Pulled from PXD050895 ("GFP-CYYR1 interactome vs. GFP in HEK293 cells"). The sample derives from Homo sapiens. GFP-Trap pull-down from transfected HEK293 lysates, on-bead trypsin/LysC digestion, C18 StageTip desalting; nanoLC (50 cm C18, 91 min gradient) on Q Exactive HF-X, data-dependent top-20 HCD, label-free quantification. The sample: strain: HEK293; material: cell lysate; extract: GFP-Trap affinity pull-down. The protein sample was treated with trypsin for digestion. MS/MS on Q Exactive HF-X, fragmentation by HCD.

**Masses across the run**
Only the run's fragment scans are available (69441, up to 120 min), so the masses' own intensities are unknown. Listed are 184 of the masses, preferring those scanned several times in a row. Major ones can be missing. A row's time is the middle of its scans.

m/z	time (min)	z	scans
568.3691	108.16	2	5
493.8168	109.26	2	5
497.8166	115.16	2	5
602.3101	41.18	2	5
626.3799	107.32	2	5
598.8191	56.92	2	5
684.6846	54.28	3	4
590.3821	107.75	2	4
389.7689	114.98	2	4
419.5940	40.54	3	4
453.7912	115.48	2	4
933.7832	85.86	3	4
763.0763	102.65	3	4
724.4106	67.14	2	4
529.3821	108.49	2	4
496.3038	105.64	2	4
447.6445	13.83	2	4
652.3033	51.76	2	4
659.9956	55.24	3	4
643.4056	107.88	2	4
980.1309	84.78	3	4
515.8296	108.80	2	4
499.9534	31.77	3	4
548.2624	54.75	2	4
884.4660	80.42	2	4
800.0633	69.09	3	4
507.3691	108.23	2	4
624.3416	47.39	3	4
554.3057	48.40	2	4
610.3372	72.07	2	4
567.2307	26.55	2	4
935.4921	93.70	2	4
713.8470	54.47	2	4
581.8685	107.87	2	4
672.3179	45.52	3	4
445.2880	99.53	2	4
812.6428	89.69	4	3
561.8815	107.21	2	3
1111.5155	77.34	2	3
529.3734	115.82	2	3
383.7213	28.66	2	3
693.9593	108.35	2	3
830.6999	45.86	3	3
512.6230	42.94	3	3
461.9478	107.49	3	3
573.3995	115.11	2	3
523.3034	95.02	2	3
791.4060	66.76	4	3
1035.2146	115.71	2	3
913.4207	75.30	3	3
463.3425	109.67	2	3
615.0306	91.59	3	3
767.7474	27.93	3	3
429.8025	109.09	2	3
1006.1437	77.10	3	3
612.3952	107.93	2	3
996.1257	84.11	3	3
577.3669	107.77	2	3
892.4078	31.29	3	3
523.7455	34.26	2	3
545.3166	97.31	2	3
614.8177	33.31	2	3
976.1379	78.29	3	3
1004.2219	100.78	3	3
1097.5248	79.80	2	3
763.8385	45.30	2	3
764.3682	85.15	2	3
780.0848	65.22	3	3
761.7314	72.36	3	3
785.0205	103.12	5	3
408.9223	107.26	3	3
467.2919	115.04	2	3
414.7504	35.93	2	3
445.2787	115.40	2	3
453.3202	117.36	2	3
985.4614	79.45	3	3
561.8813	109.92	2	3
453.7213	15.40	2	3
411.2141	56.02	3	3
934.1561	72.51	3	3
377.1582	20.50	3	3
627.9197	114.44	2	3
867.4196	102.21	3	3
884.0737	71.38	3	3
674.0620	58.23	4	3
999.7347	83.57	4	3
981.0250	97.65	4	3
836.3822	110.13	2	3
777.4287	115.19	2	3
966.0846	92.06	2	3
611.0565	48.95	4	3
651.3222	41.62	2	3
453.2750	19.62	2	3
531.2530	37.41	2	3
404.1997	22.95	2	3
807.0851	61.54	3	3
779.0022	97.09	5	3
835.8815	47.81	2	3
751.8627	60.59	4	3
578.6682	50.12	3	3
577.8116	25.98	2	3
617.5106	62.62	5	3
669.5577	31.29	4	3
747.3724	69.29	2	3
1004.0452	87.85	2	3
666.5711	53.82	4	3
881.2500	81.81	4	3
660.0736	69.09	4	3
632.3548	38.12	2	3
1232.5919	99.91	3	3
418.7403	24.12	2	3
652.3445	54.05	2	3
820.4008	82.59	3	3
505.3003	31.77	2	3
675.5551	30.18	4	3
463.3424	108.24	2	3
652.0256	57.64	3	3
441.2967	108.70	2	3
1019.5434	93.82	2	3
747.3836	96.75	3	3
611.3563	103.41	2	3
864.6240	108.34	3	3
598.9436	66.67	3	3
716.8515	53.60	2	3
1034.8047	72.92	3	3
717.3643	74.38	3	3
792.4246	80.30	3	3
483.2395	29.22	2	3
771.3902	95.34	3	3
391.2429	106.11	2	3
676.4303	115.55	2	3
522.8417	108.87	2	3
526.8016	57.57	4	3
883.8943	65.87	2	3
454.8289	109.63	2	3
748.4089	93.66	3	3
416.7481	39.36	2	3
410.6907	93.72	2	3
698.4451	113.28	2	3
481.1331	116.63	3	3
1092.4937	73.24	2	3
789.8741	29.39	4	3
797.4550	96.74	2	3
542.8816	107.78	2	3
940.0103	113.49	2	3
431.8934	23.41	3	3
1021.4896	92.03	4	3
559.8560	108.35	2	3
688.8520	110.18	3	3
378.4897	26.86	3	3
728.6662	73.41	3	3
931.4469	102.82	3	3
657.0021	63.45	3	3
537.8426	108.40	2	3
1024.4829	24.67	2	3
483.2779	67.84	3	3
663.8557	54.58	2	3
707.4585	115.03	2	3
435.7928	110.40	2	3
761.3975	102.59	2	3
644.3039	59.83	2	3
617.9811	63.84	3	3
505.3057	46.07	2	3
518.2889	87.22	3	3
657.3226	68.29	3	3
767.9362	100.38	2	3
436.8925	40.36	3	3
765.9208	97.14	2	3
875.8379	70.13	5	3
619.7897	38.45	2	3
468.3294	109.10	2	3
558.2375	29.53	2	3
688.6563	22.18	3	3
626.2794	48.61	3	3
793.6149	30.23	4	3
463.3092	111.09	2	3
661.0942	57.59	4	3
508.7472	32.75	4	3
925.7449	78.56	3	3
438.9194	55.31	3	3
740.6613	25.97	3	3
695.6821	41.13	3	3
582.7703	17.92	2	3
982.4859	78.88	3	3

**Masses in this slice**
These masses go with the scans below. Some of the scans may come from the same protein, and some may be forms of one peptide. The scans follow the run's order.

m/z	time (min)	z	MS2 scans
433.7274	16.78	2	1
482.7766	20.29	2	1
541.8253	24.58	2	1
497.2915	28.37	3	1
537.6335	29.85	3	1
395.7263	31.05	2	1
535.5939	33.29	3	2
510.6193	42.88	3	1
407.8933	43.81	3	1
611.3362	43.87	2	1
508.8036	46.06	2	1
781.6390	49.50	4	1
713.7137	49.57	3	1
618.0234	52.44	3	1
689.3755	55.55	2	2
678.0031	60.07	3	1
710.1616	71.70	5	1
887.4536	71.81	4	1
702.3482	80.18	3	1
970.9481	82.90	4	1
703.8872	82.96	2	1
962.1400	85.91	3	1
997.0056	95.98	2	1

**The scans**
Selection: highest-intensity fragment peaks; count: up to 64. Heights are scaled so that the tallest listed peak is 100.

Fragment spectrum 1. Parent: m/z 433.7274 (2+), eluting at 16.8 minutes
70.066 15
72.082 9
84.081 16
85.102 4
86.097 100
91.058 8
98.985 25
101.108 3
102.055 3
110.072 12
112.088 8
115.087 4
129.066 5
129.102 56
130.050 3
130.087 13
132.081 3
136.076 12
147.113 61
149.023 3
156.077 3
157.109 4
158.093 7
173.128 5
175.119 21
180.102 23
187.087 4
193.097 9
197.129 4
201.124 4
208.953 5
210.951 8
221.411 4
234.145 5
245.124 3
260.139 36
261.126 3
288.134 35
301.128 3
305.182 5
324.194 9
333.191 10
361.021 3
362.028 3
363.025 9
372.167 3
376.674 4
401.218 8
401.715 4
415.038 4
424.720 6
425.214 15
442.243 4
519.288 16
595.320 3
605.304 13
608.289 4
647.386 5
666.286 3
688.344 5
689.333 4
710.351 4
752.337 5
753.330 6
Peptide call: RDAYVSR [85%]; else RDAVYSR [5%]
Source protein: Glutathione reductase, mitochondrial (GSR, P00390)
Peak labels (best match): imm V 72.082, imm R-NH3 112.088, imm Y 136.076, y1-H2O 157.109, y1-NH3 158.093, y1 175.119, y2-NH3 245.124, parent-H2O^2 424.720, parent-NH3^2 425.214, y5 595.320, b5 605.304, y6 710.351

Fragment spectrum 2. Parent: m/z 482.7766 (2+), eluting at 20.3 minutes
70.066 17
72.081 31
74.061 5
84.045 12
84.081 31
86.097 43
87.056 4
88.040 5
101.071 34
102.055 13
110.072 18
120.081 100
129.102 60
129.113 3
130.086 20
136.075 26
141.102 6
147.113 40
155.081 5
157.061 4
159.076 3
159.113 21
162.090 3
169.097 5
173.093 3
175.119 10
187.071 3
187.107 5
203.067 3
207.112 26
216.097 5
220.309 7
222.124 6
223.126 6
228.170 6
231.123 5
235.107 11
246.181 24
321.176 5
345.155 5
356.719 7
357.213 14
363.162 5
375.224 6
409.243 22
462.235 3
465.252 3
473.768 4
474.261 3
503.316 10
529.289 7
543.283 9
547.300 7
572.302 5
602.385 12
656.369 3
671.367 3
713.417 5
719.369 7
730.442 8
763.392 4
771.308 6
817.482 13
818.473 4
Peptide call: FSQVKEVK [99%]
Source protein: Glutathione reductase, mitochondrial (GSR, P00390)
Peak labels: imm V 72.081, imm E-H2O 84.045, imm K-NH3 84.081, imm Q 101.071, imm E 102.055, imm F 120.081, y1-H2O 129.102, y1-NH3 130.086, y1 147.113, a2 207.112, int. SQ 216.097, y2-H2O 228.170, b2 235.107, y2 246.181, b3-H2O 345.155, y6-H2O^2 356.719, y3-H2O 357.213, b3 363.162, y3 375.224, y7^2 409.243, b4 462.235, parent-H2O^2 473.768, parent-NH3^2 474.261, y4 503.316, y5 602.385, y6-NH3 713.417, b6 719.369, y6 730.442, y7 817.482

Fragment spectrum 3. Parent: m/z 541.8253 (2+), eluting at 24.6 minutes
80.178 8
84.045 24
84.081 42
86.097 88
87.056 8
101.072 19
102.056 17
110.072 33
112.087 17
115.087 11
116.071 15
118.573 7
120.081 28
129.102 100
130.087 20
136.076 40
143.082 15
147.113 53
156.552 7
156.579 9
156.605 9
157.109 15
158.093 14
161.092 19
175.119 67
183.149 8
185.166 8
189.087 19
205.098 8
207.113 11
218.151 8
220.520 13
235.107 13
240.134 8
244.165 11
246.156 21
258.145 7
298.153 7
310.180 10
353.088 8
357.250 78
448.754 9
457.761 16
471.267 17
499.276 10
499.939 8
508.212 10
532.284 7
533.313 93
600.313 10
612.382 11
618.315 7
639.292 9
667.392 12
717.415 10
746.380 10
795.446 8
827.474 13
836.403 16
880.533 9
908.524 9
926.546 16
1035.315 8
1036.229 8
Peptide call: RVSQPVQLR [99%]
Source protein: Kinesin-like protein KIF1B (KIF1B, O60333)
Peak labels: imm Q-NH3 84.045, imm L/I 86.097, imm Q 101.072, imm R-NH3 112.087, y1-H2O 157.109, y1-NH3 158.093, y1 175.119, b4 471.267, parent-NH3^2 533.313, y5 612.382, b6 667.392, b7 795.446, y7 827.474, a8 880.533, b8 908.524, y8 926.546

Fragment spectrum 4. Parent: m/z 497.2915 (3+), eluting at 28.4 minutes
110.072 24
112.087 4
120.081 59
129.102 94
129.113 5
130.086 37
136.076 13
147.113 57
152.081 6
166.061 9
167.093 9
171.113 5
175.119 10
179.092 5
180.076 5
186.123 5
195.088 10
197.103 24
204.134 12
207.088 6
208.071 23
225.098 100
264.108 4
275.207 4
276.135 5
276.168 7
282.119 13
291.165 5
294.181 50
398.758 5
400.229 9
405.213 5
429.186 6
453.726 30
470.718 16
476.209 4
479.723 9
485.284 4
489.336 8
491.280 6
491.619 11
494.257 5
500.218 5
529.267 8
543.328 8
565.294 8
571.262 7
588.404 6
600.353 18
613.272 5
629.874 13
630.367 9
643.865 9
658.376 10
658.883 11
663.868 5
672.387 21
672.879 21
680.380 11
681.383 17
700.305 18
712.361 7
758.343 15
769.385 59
Peptide call: IGRLVTRAAFNSGK [90%]
Source protein: Glyceraldehyde-3-phosphate dehydrogenase (GAPDH, P04406)
Peak labels: imm R-NH3 112.087, imm F 120.081, y1-H2O 129.102, imm R 129.113, y1-NH3 130.086, y1 147.113, b2 171.113, y2-H2O 186.123, y2 204.134, y3 291.165, b7^2 398.758, int. TRAA 400.229, y4 405.213, parent-H2O^3 491.280, parent-NH3^3 491.619, b10^2 543.328, b11^2 600.353, b12^2 643.865, b13-NH3^2 663.868, b13^2 672.387, y13-NH3^2 680.380
Probable co-eluting peptide: SHGFAAEFK (2+, m/z 497.24): b2 225.098, b3 282.119, y2 294.181, b4 429.186, y4 494.257, y5 565.294, b6 571.262, b7 700.305, y6 712.361, y7 769.385

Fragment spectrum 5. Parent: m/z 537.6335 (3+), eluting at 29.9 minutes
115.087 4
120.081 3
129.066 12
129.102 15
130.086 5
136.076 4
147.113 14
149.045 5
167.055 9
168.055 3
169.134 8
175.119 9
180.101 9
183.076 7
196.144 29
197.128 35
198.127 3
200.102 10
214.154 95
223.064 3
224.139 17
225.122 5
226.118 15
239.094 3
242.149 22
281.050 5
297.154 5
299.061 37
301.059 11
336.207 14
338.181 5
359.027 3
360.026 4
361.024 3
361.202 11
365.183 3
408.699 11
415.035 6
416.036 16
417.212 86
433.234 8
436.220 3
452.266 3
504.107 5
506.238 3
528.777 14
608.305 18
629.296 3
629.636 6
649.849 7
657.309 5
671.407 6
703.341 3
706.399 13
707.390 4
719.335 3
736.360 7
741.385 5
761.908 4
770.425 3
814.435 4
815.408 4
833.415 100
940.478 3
Peptide call: AQINIREDPKEGIK [90%]
Source protein: Chromosome-associated kinesin KIF4A (KIF4A, O95239) (or a close relative)
Peak labels: y1-H2O 129.102, y1-NH3 130.086, y1 147.113, b2-NH3 183.076, b2 200.102, y6^2 336.207, y11^2 649.849, y6 671.407, y12^2 706.399, y13-NH3^2 761.908, y13^2 770.425, b8 940.478

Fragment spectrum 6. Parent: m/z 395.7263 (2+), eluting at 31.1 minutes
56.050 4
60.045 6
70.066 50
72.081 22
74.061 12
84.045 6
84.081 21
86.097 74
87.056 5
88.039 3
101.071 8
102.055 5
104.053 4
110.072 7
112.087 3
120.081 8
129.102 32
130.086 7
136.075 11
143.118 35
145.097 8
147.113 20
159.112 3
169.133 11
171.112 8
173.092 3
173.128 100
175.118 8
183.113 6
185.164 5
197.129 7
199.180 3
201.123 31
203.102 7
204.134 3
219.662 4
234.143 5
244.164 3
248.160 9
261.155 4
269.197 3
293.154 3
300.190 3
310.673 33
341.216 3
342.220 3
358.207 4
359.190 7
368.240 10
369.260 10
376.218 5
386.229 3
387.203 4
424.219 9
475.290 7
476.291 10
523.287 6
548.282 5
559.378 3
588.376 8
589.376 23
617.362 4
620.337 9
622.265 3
Peptide call: GLPVYNK [95%]
Source protein: DET1- and DDB1-associated protein 1 (DDA1, Q9BW61)
Peak labels: imm P 70.066, imm V 72.081, imm K-NH3 84.081, imm L/I 86.097, imm N 87.056, y1-H2O 129.102, y1-NH3 130.086, imm Y 136.075, a2 143.118, y1 147.113, b2 171.112, y2 261.155, y5^2 310.673, y3 424.219, y4 523.287, y5 620.337

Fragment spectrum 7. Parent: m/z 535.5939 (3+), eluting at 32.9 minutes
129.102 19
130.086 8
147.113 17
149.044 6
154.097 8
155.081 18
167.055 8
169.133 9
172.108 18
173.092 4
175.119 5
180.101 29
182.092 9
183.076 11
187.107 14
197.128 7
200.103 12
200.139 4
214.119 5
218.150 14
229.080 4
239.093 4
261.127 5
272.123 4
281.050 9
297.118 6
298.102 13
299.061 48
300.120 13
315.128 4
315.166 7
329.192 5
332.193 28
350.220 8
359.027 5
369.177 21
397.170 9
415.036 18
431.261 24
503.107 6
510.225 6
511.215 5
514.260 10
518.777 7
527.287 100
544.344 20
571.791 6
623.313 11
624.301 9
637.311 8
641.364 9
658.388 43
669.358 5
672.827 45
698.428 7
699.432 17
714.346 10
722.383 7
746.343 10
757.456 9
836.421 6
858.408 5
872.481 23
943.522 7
Peptide call: none found
Some peaks fit a peptide that may have been co-isolated: QADVNLVNAK (2+, m/z 536.29): y1 147.113, b2 200.103, y2 218.150, b3 315.128, y3 332.193, y4 431.261, y5 544.344, y6 658.388, y7 757.456, y8 872.481, y9 943.522

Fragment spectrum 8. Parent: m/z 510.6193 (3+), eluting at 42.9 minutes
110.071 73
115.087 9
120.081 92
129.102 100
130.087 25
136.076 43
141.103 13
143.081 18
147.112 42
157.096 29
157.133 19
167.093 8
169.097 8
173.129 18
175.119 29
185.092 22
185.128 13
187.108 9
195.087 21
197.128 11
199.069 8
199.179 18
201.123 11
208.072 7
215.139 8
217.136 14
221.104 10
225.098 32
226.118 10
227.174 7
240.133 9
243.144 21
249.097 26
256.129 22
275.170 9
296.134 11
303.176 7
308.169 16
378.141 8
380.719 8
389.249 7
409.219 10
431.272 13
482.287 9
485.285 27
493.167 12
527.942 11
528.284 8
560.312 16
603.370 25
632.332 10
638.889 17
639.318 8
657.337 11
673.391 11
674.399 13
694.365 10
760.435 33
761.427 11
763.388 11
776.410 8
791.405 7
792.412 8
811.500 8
Peptide call: SHAIFTISLEQRK [50%]; else SHAIFTISIEQRK [50%]
Source protein: Chromosome-associated kinesin KIF4A (KIF4A, O95239) (or a close relative)
Peak labels (best match): imm H 110.071, imm F 120.081, y1-H2O 129.102, y1-NH3 130.087, y1 147.112, b2 225.098, b3 296.134, y6^2 380.719, b4 409.219, y3 431.272, y4 560.312, b6-H2O 639.318, b6 657.337, y5 673.391, y6 760.435

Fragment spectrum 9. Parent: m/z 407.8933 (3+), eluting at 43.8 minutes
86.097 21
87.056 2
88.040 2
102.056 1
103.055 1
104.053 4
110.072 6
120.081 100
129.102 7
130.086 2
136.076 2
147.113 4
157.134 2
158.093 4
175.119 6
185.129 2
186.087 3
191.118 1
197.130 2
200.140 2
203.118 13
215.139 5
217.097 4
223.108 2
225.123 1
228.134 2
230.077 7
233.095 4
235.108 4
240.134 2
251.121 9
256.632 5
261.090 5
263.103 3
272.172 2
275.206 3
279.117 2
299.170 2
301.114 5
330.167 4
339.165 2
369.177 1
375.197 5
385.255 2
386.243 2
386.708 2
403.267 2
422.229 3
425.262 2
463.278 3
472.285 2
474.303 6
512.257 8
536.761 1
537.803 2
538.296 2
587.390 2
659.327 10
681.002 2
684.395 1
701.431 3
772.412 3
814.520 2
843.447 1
Peptide call: FMELNLAQKK [99%]
Source protein: Prefoldin subunit 3 (VBP1, P61758)
Peak labels: imm L/I 86.097, imm N 87.056, imm E 102.056, imm M 104.053, imm F 120.081, y1-H2O 129.102, y1-NH3 130.086, y1 147.113, int. LA-CO 157.134, int. LA 185.129, int. LN-CO 200.140, int. LN 228.134, int. ME-CO 233.095, a2 251.121, int. ME 261.090, y2 275.206, b2 279.117, int. NLA 299.170, y3-H2O 385.255, y3-NH3 386.243, y3 403.267, y8-H2O^2 463.278, y8^2 472.285, y4 474.303, y9^2 537.803, y5 587.390, y6 701.431, y7 814.520
Probable co-eluting peptide: FDNALFHAER (3+, m/z 407.20): y1 175.119, b2 263.103, y3 375.197, y4 512.257, y5 659.327, y6 772.412, y7 843.447

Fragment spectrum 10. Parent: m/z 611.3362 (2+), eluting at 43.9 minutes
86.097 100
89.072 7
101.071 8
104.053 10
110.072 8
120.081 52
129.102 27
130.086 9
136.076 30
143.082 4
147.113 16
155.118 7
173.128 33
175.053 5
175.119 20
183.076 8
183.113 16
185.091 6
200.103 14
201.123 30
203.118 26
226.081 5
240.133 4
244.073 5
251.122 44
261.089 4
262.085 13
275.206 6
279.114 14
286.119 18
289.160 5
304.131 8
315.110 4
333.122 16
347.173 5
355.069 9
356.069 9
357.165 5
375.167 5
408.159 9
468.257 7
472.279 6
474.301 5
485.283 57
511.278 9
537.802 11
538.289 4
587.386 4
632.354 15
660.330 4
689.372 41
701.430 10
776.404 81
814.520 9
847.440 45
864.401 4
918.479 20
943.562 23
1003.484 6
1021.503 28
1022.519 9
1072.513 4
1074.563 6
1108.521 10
The same neutral mass as scan 9, in a different charge state and at about the same time. Shared peaks include scan 9's y1, y2, y4, y5, y6, y7, y8^2 and y9^2.
Peptide call: FMELNLAQKK [99%]
Source protein: Prefoldin subunit 3 (VBP1, P61758)
Peak labels: imm L/I 86.097, imm Q 101.071, imm M 104.053, imm F 120.081, y1-H2O 129.102, y1-NH3 130.086, y1 147.113, a2 251.122, y2 275.206, b2 279.114, b3 408.159, y8^2 472.279, y4 474.301, y9^2 537.802, b9^2 538.289, y5 587.386, y6 701.430, y7 814.520, y8 943.562

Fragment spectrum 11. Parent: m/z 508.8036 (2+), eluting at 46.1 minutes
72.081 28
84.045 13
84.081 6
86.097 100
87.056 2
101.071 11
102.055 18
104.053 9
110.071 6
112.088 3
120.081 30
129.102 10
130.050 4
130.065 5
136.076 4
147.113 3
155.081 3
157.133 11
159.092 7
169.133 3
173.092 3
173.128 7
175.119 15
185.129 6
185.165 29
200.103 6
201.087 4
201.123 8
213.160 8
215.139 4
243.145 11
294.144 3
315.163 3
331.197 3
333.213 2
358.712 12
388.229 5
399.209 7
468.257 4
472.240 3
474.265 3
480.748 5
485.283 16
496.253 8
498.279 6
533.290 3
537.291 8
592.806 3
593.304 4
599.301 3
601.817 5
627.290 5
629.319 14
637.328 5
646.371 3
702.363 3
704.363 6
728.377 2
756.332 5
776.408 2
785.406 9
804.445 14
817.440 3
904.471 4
Peptide call: VISALAEVSK [99%]
Source protein: a variant or close relative of Kinesin-like protein KIF1B (KIF1B, O60333)
Peak labels: imm V 72.081, imm E-H2O 84.045, imm K-NH3 84.081, imm L/I 86.097, imm E 102.055, y1-H2O 129.102, y1 147.113, a2 185.165, b2 213.160, y3 333.213, y5 533.290, y6 646.371, y8 804.445
Probable co-eluting peptide: LAQANGWGVMVSHR (3+, m/z 509.26): y1 175.119, b2 185.129, y3 399.209, y4 498.279, y5 629.319, y7 785.406

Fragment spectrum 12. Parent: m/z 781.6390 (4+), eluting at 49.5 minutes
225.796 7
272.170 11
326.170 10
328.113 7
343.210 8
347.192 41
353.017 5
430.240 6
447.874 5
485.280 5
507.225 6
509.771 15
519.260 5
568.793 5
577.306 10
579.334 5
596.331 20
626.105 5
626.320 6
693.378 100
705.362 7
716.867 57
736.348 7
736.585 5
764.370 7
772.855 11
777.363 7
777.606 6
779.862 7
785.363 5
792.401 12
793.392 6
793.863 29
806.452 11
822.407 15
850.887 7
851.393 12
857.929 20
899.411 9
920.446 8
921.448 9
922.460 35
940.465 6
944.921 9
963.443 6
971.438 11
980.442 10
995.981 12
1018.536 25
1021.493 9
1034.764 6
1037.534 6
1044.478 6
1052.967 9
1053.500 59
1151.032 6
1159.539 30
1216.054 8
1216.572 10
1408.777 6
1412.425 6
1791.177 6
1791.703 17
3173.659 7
Peptide call: ELRPQGSARPQPDPNAEFDPDLPGGGLHR [90%]
Source protein: Zinc finger protein 593 (ZNF593, O00488)
Peak labels: int. PDL 326.170, int. DPD 328.113, y7^2 347.192, y10^2 509.771, y6 596.331, y7 693.378, b13^2 716.867, y8 806.452, b15^2 822.407, b16^2 857.929, b17^2 922.460, b18^2 995.981, y10 1018.536, b19-H2O^2 1044.478, b19^2 1053.500, b21-NH3^2 1151.032, b21^2 1159.539

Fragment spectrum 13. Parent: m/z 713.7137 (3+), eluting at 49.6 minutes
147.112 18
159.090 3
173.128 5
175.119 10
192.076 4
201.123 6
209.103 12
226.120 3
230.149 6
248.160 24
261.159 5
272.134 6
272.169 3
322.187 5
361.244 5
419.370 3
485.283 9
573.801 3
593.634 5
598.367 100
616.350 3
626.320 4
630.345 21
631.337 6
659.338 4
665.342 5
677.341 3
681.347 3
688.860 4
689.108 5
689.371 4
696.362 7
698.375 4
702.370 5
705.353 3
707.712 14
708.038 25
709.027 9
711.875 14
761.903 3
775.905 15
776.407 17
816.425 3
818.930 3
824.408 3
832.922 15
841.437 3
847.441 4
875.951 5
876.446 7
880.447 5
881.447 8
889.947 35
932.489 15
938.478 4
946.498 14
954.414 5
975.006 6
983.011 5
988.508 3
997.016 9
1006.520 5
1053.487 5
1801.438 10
Peptide call: RDAYVSRLNAIYQNNLTK [99%]
Source protein: Glutathione reductase, mitochondrial (GSR, P00390)
Peak labels: y1 147.112, y2-H2O 230.149, y2 248.160, b2 272.134, y3 361.244, b10^2 573.801, b11^2 630.345, parent-H2O^3 707.712, parent-NH3^3 708.038, b12^2 711.875, b13^2 775.905, b13^2 13C 776.407, b14-NH3^2 824.408, b14^2 832.922, y7 880.447, b15^2 889.947, b16^2 946.498, y17-H2O^2 983.011, b17-NH3^2 988.508, b17^2 997.016

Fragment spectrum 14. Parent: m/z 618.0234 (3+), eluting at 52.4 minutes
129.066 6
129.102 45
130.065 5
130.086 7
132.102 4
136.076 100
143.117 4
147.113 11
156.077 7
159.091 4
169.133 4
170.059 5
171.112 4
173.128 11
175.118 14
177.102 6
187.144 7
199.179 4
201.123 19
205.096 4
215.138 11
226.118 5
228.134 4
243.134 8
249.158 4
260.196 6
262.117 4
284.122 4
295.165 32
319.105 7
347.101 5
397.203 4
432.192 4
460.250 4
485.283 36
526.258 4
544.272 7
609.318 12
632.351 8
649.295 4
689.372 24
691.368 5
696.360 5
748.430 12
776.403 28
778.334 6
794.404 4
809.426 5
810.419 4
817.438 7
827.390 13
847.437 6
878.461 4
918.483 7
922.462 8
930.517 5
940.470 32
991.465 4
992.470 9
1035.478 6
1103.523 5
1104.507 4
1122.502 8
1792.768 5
Peptide call: DLKPQNLLINEKGELK [90%]
Source protein: Cyclin-dependent kinase 17 (CDK17, Q00537)
Peak labels: y1-H2O 129.102, y1-NH3 130.086, y1 147.113, a2 201.123, y2 260.196, b6 696.360, y13^2 748.430, y7 817.438, y8 930.517

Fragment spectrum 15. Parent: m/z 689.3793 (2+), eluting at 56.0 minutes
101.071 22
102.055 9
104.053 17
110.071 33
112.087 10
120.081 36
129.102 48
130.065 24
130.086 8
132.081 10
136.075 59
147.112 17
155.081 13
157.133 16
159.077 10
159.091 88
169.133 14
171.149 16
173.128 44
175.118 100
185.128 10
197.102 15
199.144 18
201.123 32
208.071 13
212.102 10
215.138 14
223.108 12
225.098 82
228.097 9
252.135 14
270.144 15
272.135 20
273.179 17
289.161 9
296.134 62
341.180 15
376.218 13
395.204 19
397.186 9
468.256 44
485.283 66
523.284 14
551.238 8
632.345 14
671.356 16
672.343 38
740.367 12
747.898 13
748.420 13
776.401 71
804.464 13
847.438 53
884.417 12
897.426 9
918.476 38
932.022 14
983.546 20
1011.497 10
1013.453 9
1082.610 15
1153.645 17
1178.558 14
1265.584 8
Peptide call: SHAVFTIVFTQK [99%]
Source protein: Kinesin-like protein KIF1B (KIF1B, O60333)
Peak labels: imm Q 101.071, imm H 110.071, imm F 120.081, y1-H2O 129.102, y1-NH3 130.086, y1 147.112, a2 197.102, b2 225.098, b3 296.134, y3 376.218, b4 395.204, y4 523.284, y8 983.546, y9 1082.610, y10 1153.645

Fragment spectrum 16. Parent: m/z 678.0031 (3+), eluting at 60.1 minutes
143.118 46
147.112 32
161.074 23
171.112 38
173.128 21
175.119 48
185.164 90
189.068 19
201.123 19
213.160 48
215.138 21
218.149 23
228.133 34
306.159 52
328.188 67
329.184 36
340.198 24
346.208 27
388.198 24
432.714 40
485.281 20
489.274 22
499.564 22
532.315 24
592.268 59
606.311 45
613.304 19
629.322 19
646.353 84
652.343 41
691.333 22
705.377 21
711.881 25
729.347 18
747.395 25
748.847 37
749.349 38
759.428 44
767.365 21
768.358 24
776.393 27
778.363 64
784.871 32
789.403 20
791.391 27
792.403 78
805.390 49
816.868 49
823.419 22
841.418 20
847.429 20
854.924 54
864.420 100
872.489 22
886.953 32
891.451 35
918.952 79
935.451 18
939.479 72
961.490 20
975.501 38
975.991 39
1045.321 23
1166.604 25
Peptide call: VAVQAIAADEEAPDYGSGIR [90%]
Source protein: Kinesin-like protein KIF1B (KIF1B, O60333)
Peak labels: a2 143.118, b2 171.112, y1 175.119, y8^2 432.714, y5 489.274, y6 652.343, y7-H2O 749.349, y7 767.365, y8 864.420, y9 935.451

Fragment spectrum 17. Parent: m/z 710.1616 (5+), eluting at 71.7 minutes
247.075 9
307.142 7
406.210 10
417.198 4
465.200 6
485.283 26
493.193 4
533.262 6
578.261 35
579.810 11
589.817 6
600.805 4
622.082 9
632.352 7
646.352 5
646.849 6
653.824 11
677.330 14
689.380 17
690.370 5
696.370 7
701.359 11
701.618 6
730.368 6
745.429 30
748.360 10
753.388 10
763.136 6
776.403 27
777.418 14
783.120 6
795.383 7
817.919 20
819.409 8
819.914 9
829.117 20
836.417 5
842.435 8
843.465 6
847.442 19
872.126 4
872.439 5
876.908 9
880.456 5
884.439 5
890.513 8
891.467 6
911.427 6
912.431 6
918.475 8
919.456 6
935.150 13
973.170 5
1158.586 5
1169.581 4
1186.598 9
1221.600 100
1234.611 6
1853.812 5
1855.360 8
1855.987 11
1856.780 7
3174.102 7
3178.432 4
Peptide call: LGIQTDDKGHIIVDEFQNTNVKGIYAVGDVCGK [90%]
Source protein: Glutathione reductase, mitochondrial (GSR, P00390)
Peak labels: y3 307.142, y4 406.210, b10^2 533.262, y6 578.261, b11^2 589.817, b12^2 646.352, b12^2 13C 646.849, y7 677.330, y8-H2O 730.368, y8 748.360, b14^2 753.388, b15^2 817.919, y16^2 819.409, y16^2 13C 819.914, b16^2 891.467, y9 911.427, y9 13C 912.431, b21^2 1169.581

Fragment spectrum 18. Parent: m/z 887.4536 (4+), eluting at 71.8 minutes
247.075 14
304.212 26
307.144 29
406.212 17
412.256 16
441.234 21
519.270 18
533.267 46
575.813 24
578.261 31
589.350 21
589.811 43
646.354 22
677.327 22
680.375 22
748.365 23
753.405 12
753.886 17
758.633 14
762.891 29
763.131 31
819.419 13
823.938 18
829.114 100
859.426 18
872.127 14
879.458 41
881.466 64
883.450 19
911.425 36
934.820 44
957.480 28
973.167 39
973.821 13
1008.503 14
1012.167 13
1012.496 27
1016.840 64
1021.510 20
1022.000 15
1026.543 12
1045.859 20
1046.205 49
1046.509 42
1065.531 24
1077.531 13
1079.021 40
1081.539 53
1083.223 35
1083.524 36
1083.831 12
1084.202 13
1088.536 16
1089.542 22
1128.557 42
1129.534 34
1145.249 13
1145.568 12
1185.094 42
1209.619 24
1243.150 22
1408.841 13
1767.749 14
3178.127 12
The same neutral mass as scan 17, in a different charge state and at about the same time. Recurring here: that scan's b14^2, y3, y4, y6, y7, y8, y9 and y16^2.
Peptide call: LGIQTDDKGHIIVDEFQNTNVKGIYAVGDVCGK [99%]
Source protein: Glutathione reductase, mitochondrial (GSR, P00390)
Peak labels: y3 307.144, y4 406.212, b4 412.256, b10^2 533.267, y6 578.261, b11^2 589.811, b12^2 646.354, y7 677.327, y8 748.365, b14^2 753.405, y15-NH3^2 753.886, y16^2 819.419, b24^3 879.458, y17^2 883.450, y9 911.425, b26^3 957.480, y27^3 973.821, y28^3 1012.167, b18^2 1012.496, y19^2 1021.510, y29^3 1045.859, b10 1065.531, y20^2 1079.021, y11 1081.539, y30^3 1088.536, y21^2 1128.557, y32^3 1145.249, y22^2 1185.094, y12 1209.619

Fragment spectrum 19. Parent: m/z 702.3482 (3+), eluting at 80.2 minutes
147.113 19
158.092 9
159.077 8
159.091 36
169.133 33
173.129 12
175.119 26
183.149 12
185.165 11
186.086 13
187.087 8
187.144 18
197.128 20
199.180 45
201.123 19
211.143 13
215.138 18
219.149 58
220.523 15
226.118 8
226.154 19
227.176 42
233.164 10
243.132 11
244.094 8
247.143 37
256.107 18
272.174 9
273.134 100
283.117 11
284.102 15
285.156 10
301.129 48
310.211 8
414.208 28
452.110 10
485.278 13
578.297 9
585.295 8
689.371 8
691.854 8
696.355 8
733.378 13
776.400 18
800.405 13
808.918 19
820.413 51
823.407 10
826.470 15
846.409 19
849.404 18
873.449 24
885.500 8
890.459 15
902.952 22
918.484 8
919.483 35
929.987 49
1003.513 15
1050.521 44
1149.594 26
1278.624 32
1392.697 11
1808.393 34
Peptide call: NWLGNEIEVMVSTEEAKR [99%]
Source protein: Chromosome-associated kinesin KIF4A (KIF4A, O95239) (or a close relative)
Peak labels: y1-NH3 158.092, imm W 159.091, y1 175.119, int. EI-CO 215.138, int. EI 243.132, a2 273.134, b2-H2O 283.117, b2-NH3 284.102, int. LGN 285.156, b2 301.129, b3 414.208, y4-H2O 485.278, y12^2 696.355, y6 733.378, y7 820.413, y15^2 846.409, y16^2 902.952, y8 919.483, y9 1050.521, y10 1149.594, y11 1278.624

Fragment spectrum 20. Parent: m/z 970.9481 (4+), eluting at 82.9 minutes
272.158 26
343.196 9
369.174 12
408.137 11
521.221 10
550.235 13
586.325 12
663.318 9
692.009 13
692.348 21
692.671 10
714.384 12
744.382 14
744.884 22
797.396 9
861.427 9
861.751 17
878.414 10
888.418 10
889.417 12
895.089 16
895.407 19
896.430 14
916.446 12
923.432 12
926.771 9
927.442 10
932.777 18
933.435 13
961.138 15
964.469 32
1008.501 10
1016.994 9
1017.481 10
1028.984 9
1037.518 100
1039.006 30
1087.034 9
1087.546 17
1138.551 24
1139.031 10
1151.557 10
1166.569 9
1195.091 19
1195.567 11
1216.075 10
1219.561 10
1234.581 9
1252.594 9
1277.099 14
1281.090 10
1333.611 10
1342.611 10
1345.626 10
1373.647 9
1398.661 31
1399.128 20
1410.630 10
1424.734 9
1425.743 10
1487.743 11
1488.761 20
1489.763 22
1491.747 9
Peptide call: SLAAETTEEEEEEEEVPWTQHEFELAQWAFRK via the M+2 peak [60%]
Source protein: Kinesin-like protein KIF1B (KIF1B, O60333), if the peptide is right
Peak labels: b3 272.158, b4 343.196, y16^3 692.009, y16^3 13C 692.348, y16-NH3^2 1028.984, y16^2 1037.518, y17^2 1087.034, y18^2 1151.557, y19^2 1216.075, y11 1424.734, y11 13C 1425.743

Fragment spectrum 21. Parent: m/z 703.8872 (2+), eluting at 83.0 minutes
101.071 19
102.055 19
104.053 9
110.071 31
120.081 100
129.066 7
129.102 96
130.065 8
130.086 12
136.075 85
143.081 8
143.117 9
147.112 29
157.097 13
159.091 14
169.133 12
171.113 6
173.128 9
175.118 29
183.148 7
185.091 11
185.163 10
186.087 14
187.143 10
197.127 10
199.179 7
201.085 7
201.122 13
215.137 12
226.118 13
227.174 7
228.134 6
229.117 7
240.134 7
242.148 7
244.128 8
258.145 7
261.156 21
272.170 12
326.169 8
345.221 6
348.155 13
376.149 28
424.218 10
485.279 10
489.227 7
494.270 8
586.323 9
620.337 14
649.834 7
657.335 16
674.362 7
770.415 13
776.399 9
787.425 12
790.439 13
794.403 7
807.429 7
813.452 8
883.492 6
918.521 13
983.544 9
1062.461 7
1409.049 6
Against scan 6, this peptide measures about 616.32 Da heavier. The peaks in common include scan 6's y1, y2, y3 and y5. Shifted by that mass: that scan's b2 to 787.425 (b7 here).
Peptide call: (+42.01)-ADFLKGLPVYNK [99%]
Source protein: DET1- and DDB1-associated protein 1 (DDA1, Q9BW61)
Peak labels: imm F 120.081, y1-H2O 129.102, y1-NH3 130.086, imm Y 136.075, int. GL-CO 143.117, y1 147.112, int. PV-CO 169.133, int. GL 171.113, int. PV 197.127, a2 201.085, y2-NH3 244.128, y2 261.156, a3 348.155, b3 376.149, y3 424.218, b4 489.227, y5 620.337, b6-NH3 657.335, b6 674.362, b7-NH3 770.415, b7 787.425, y7 790.439, b9 983.544

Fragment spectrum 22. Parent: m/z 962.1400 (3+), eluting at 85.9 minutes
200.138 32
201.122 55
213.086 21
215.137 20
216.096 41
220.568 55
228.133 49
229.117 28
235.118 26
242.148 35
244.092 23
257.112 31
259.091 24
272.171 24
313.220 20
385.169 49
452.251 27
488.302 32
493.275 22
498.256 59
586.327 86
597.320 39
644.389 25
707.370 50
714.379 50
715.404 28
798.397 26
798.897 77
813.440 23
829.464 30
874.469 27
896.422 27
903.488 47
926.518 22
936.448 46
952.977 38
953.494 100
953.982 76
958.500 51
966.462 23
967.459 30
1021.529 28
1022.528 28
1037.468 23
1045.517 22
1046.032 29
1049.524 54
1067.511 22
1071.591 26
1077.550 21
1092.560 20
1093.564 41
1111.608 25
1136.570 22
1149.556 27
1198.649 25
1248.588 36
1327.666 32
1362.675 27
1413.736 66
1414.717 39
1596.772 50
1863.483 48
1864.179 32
Peptide call: VLRSFDSMISTNCTEELENAGVEVLK [90%]
Source protein: Glutathione reductase, mitochondrial (GSR, P00390)
Peak labels: y4 488.302, b5-NH3 586.327, y6 644.389, y8 829.464, b8 936.448, y9 958.500, y18-NH3^2 966.462, a9 1021.529, a9 13C 1022.528, b9 1049.524, y10 1071.591, b10 1136.570

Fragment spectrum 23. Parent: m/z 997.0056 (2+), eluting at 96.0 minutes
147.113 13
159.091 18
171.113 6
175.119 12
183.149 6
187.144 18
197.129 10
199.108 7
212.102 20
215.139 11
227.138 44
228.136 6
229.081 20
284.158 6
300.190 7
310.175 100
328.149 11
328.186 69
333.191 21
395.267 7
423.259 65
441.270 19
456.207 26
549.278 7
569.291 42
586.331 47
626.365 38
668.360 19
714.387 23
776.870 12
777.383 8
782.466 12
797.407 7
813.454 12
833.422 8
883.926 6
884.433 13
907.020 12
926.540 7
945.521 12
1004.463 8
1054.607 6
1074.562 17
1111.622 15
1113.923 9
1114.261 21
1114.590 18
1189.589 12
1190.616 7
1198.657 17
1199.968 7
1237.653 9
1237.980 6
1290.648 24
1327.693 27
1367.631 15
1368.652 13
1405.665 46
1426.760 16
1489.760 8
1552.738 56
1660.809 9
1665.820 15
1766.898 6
Peptide call: (+42.01)-ALTLFDTDEYRPPVWK [99%]
Source protein: N-chimaerin (CHN1, P15882)
Peak labels: y1 147.113, imm W 159.091, int. LT-CO 187.144, int. PV 197.129, int. LT 215.139, b2 227.138, a3 300.190, b3-H2O 310.175, b3 328.186, y2 333.191, b4-H2O 423.259, b4 441.270, y5 626.365, y12^2 776.870, y6 782.466, y13^2 833.422, y14^2 883.926, y7 945.521, y8 1074.562, y9 1189.589, y10 1290.648, b11 1367.631, y11 1405.665, y12 1552.738, b14 1660.809, y13 1665.820, y14 1766.898

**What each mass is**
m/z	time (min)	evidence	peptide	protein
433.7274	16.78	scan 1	RDAYVSR	GSR
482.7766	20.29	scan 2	FSQVKEVK	GSR
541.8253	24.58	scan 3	RVSQPVQLR	KIF1B
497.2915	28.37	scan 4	IGRLVTRAAFNSGK	GAPDH
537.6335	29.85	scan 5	AQINIREDPKEGIK	KIF4A (or a close relative)
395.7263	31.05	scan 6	GLPVYNK	DDA1
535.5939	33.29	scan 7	no label	-
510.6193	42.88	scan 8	SHAIFTISLEQRK (I or L uncertain)	KIF4A (or a close relative)
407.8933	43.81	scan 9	FMELNLAQKK	VBP1
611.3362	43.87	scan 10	FMELNLAQKK	VBP1
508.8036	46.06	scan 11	VISALAEVSK	a variant or close relative of KIF1B
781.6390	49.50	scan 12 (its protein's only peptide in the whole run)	ELRPQGSARPQPDPNAEFDPDLPGGGLHR	ZNF593 (rests on one peptide)
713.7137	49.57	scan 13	RDAYVSRLNAIYQNNLTK	GSR
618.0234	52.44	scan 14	DLKPQNLLINEKGELK	CDK17
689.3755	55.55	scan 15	SHAVFTIVFTQK	KIF1B
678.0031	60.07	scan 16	VAVQAIAADEEAPDYGSGIR	KIF1B
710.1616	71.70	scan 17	LGIQTDDKGHIIVDEFQNTNVKGIYAVGDVCGK	GSR
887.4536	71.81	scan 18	LGIQTDDKGHIIVDEFQNTNVKGIYAVGDVCGK	GSR
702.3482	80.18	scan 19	NWLGNEIEVMVSTEEAKR	KIF4A (or a close relative)
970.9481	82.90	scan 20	SLAAETTEEEEEEEEVPWTQHEFELAQWAFRK via the M+2 peak (uncertain)	KIF1B, if the peptide is right
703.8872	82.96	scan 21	(+42.01)-ADFLKGLPVYNK	DDA1
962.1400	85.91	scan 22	VLRSFDSMISTNCTEELENAGVEVLK	GSR
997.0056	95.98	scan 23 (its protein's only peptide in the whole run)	(+42.01)-ALTLFDTDEYRPPVWK	CHN1 (rests on one peptide)

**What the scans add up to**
- Scans 1, 2, 13, 17, 18 and 22: 5 peptides of Glutathione reductase, mitochondrial (GSR, P00390). These scans cover residues 147-164, 266-299 and 347-379 of its 522 residues.
- Scans 3, 11, 15 and 16: 4 peptides of Kinesin-like protein KIF1B (KIF1B, O60333) or of its close relatives. Scan 20 may belong here too.
- Scans 5, 8 and 19: 3 peptides of Chromosome-associated kinesin KIF4A (KIF4A, O95239). These scans cover residues 159-172, 212-224 and 745-762 of its 1232 residues. Each could also come from a close relative.
- Scans 6 and 21: 2 peptides of DET1- and DDB1-associated protein 1 (DDA1, Q9BW61). These scans cover residues 2-13 of its 102 residues.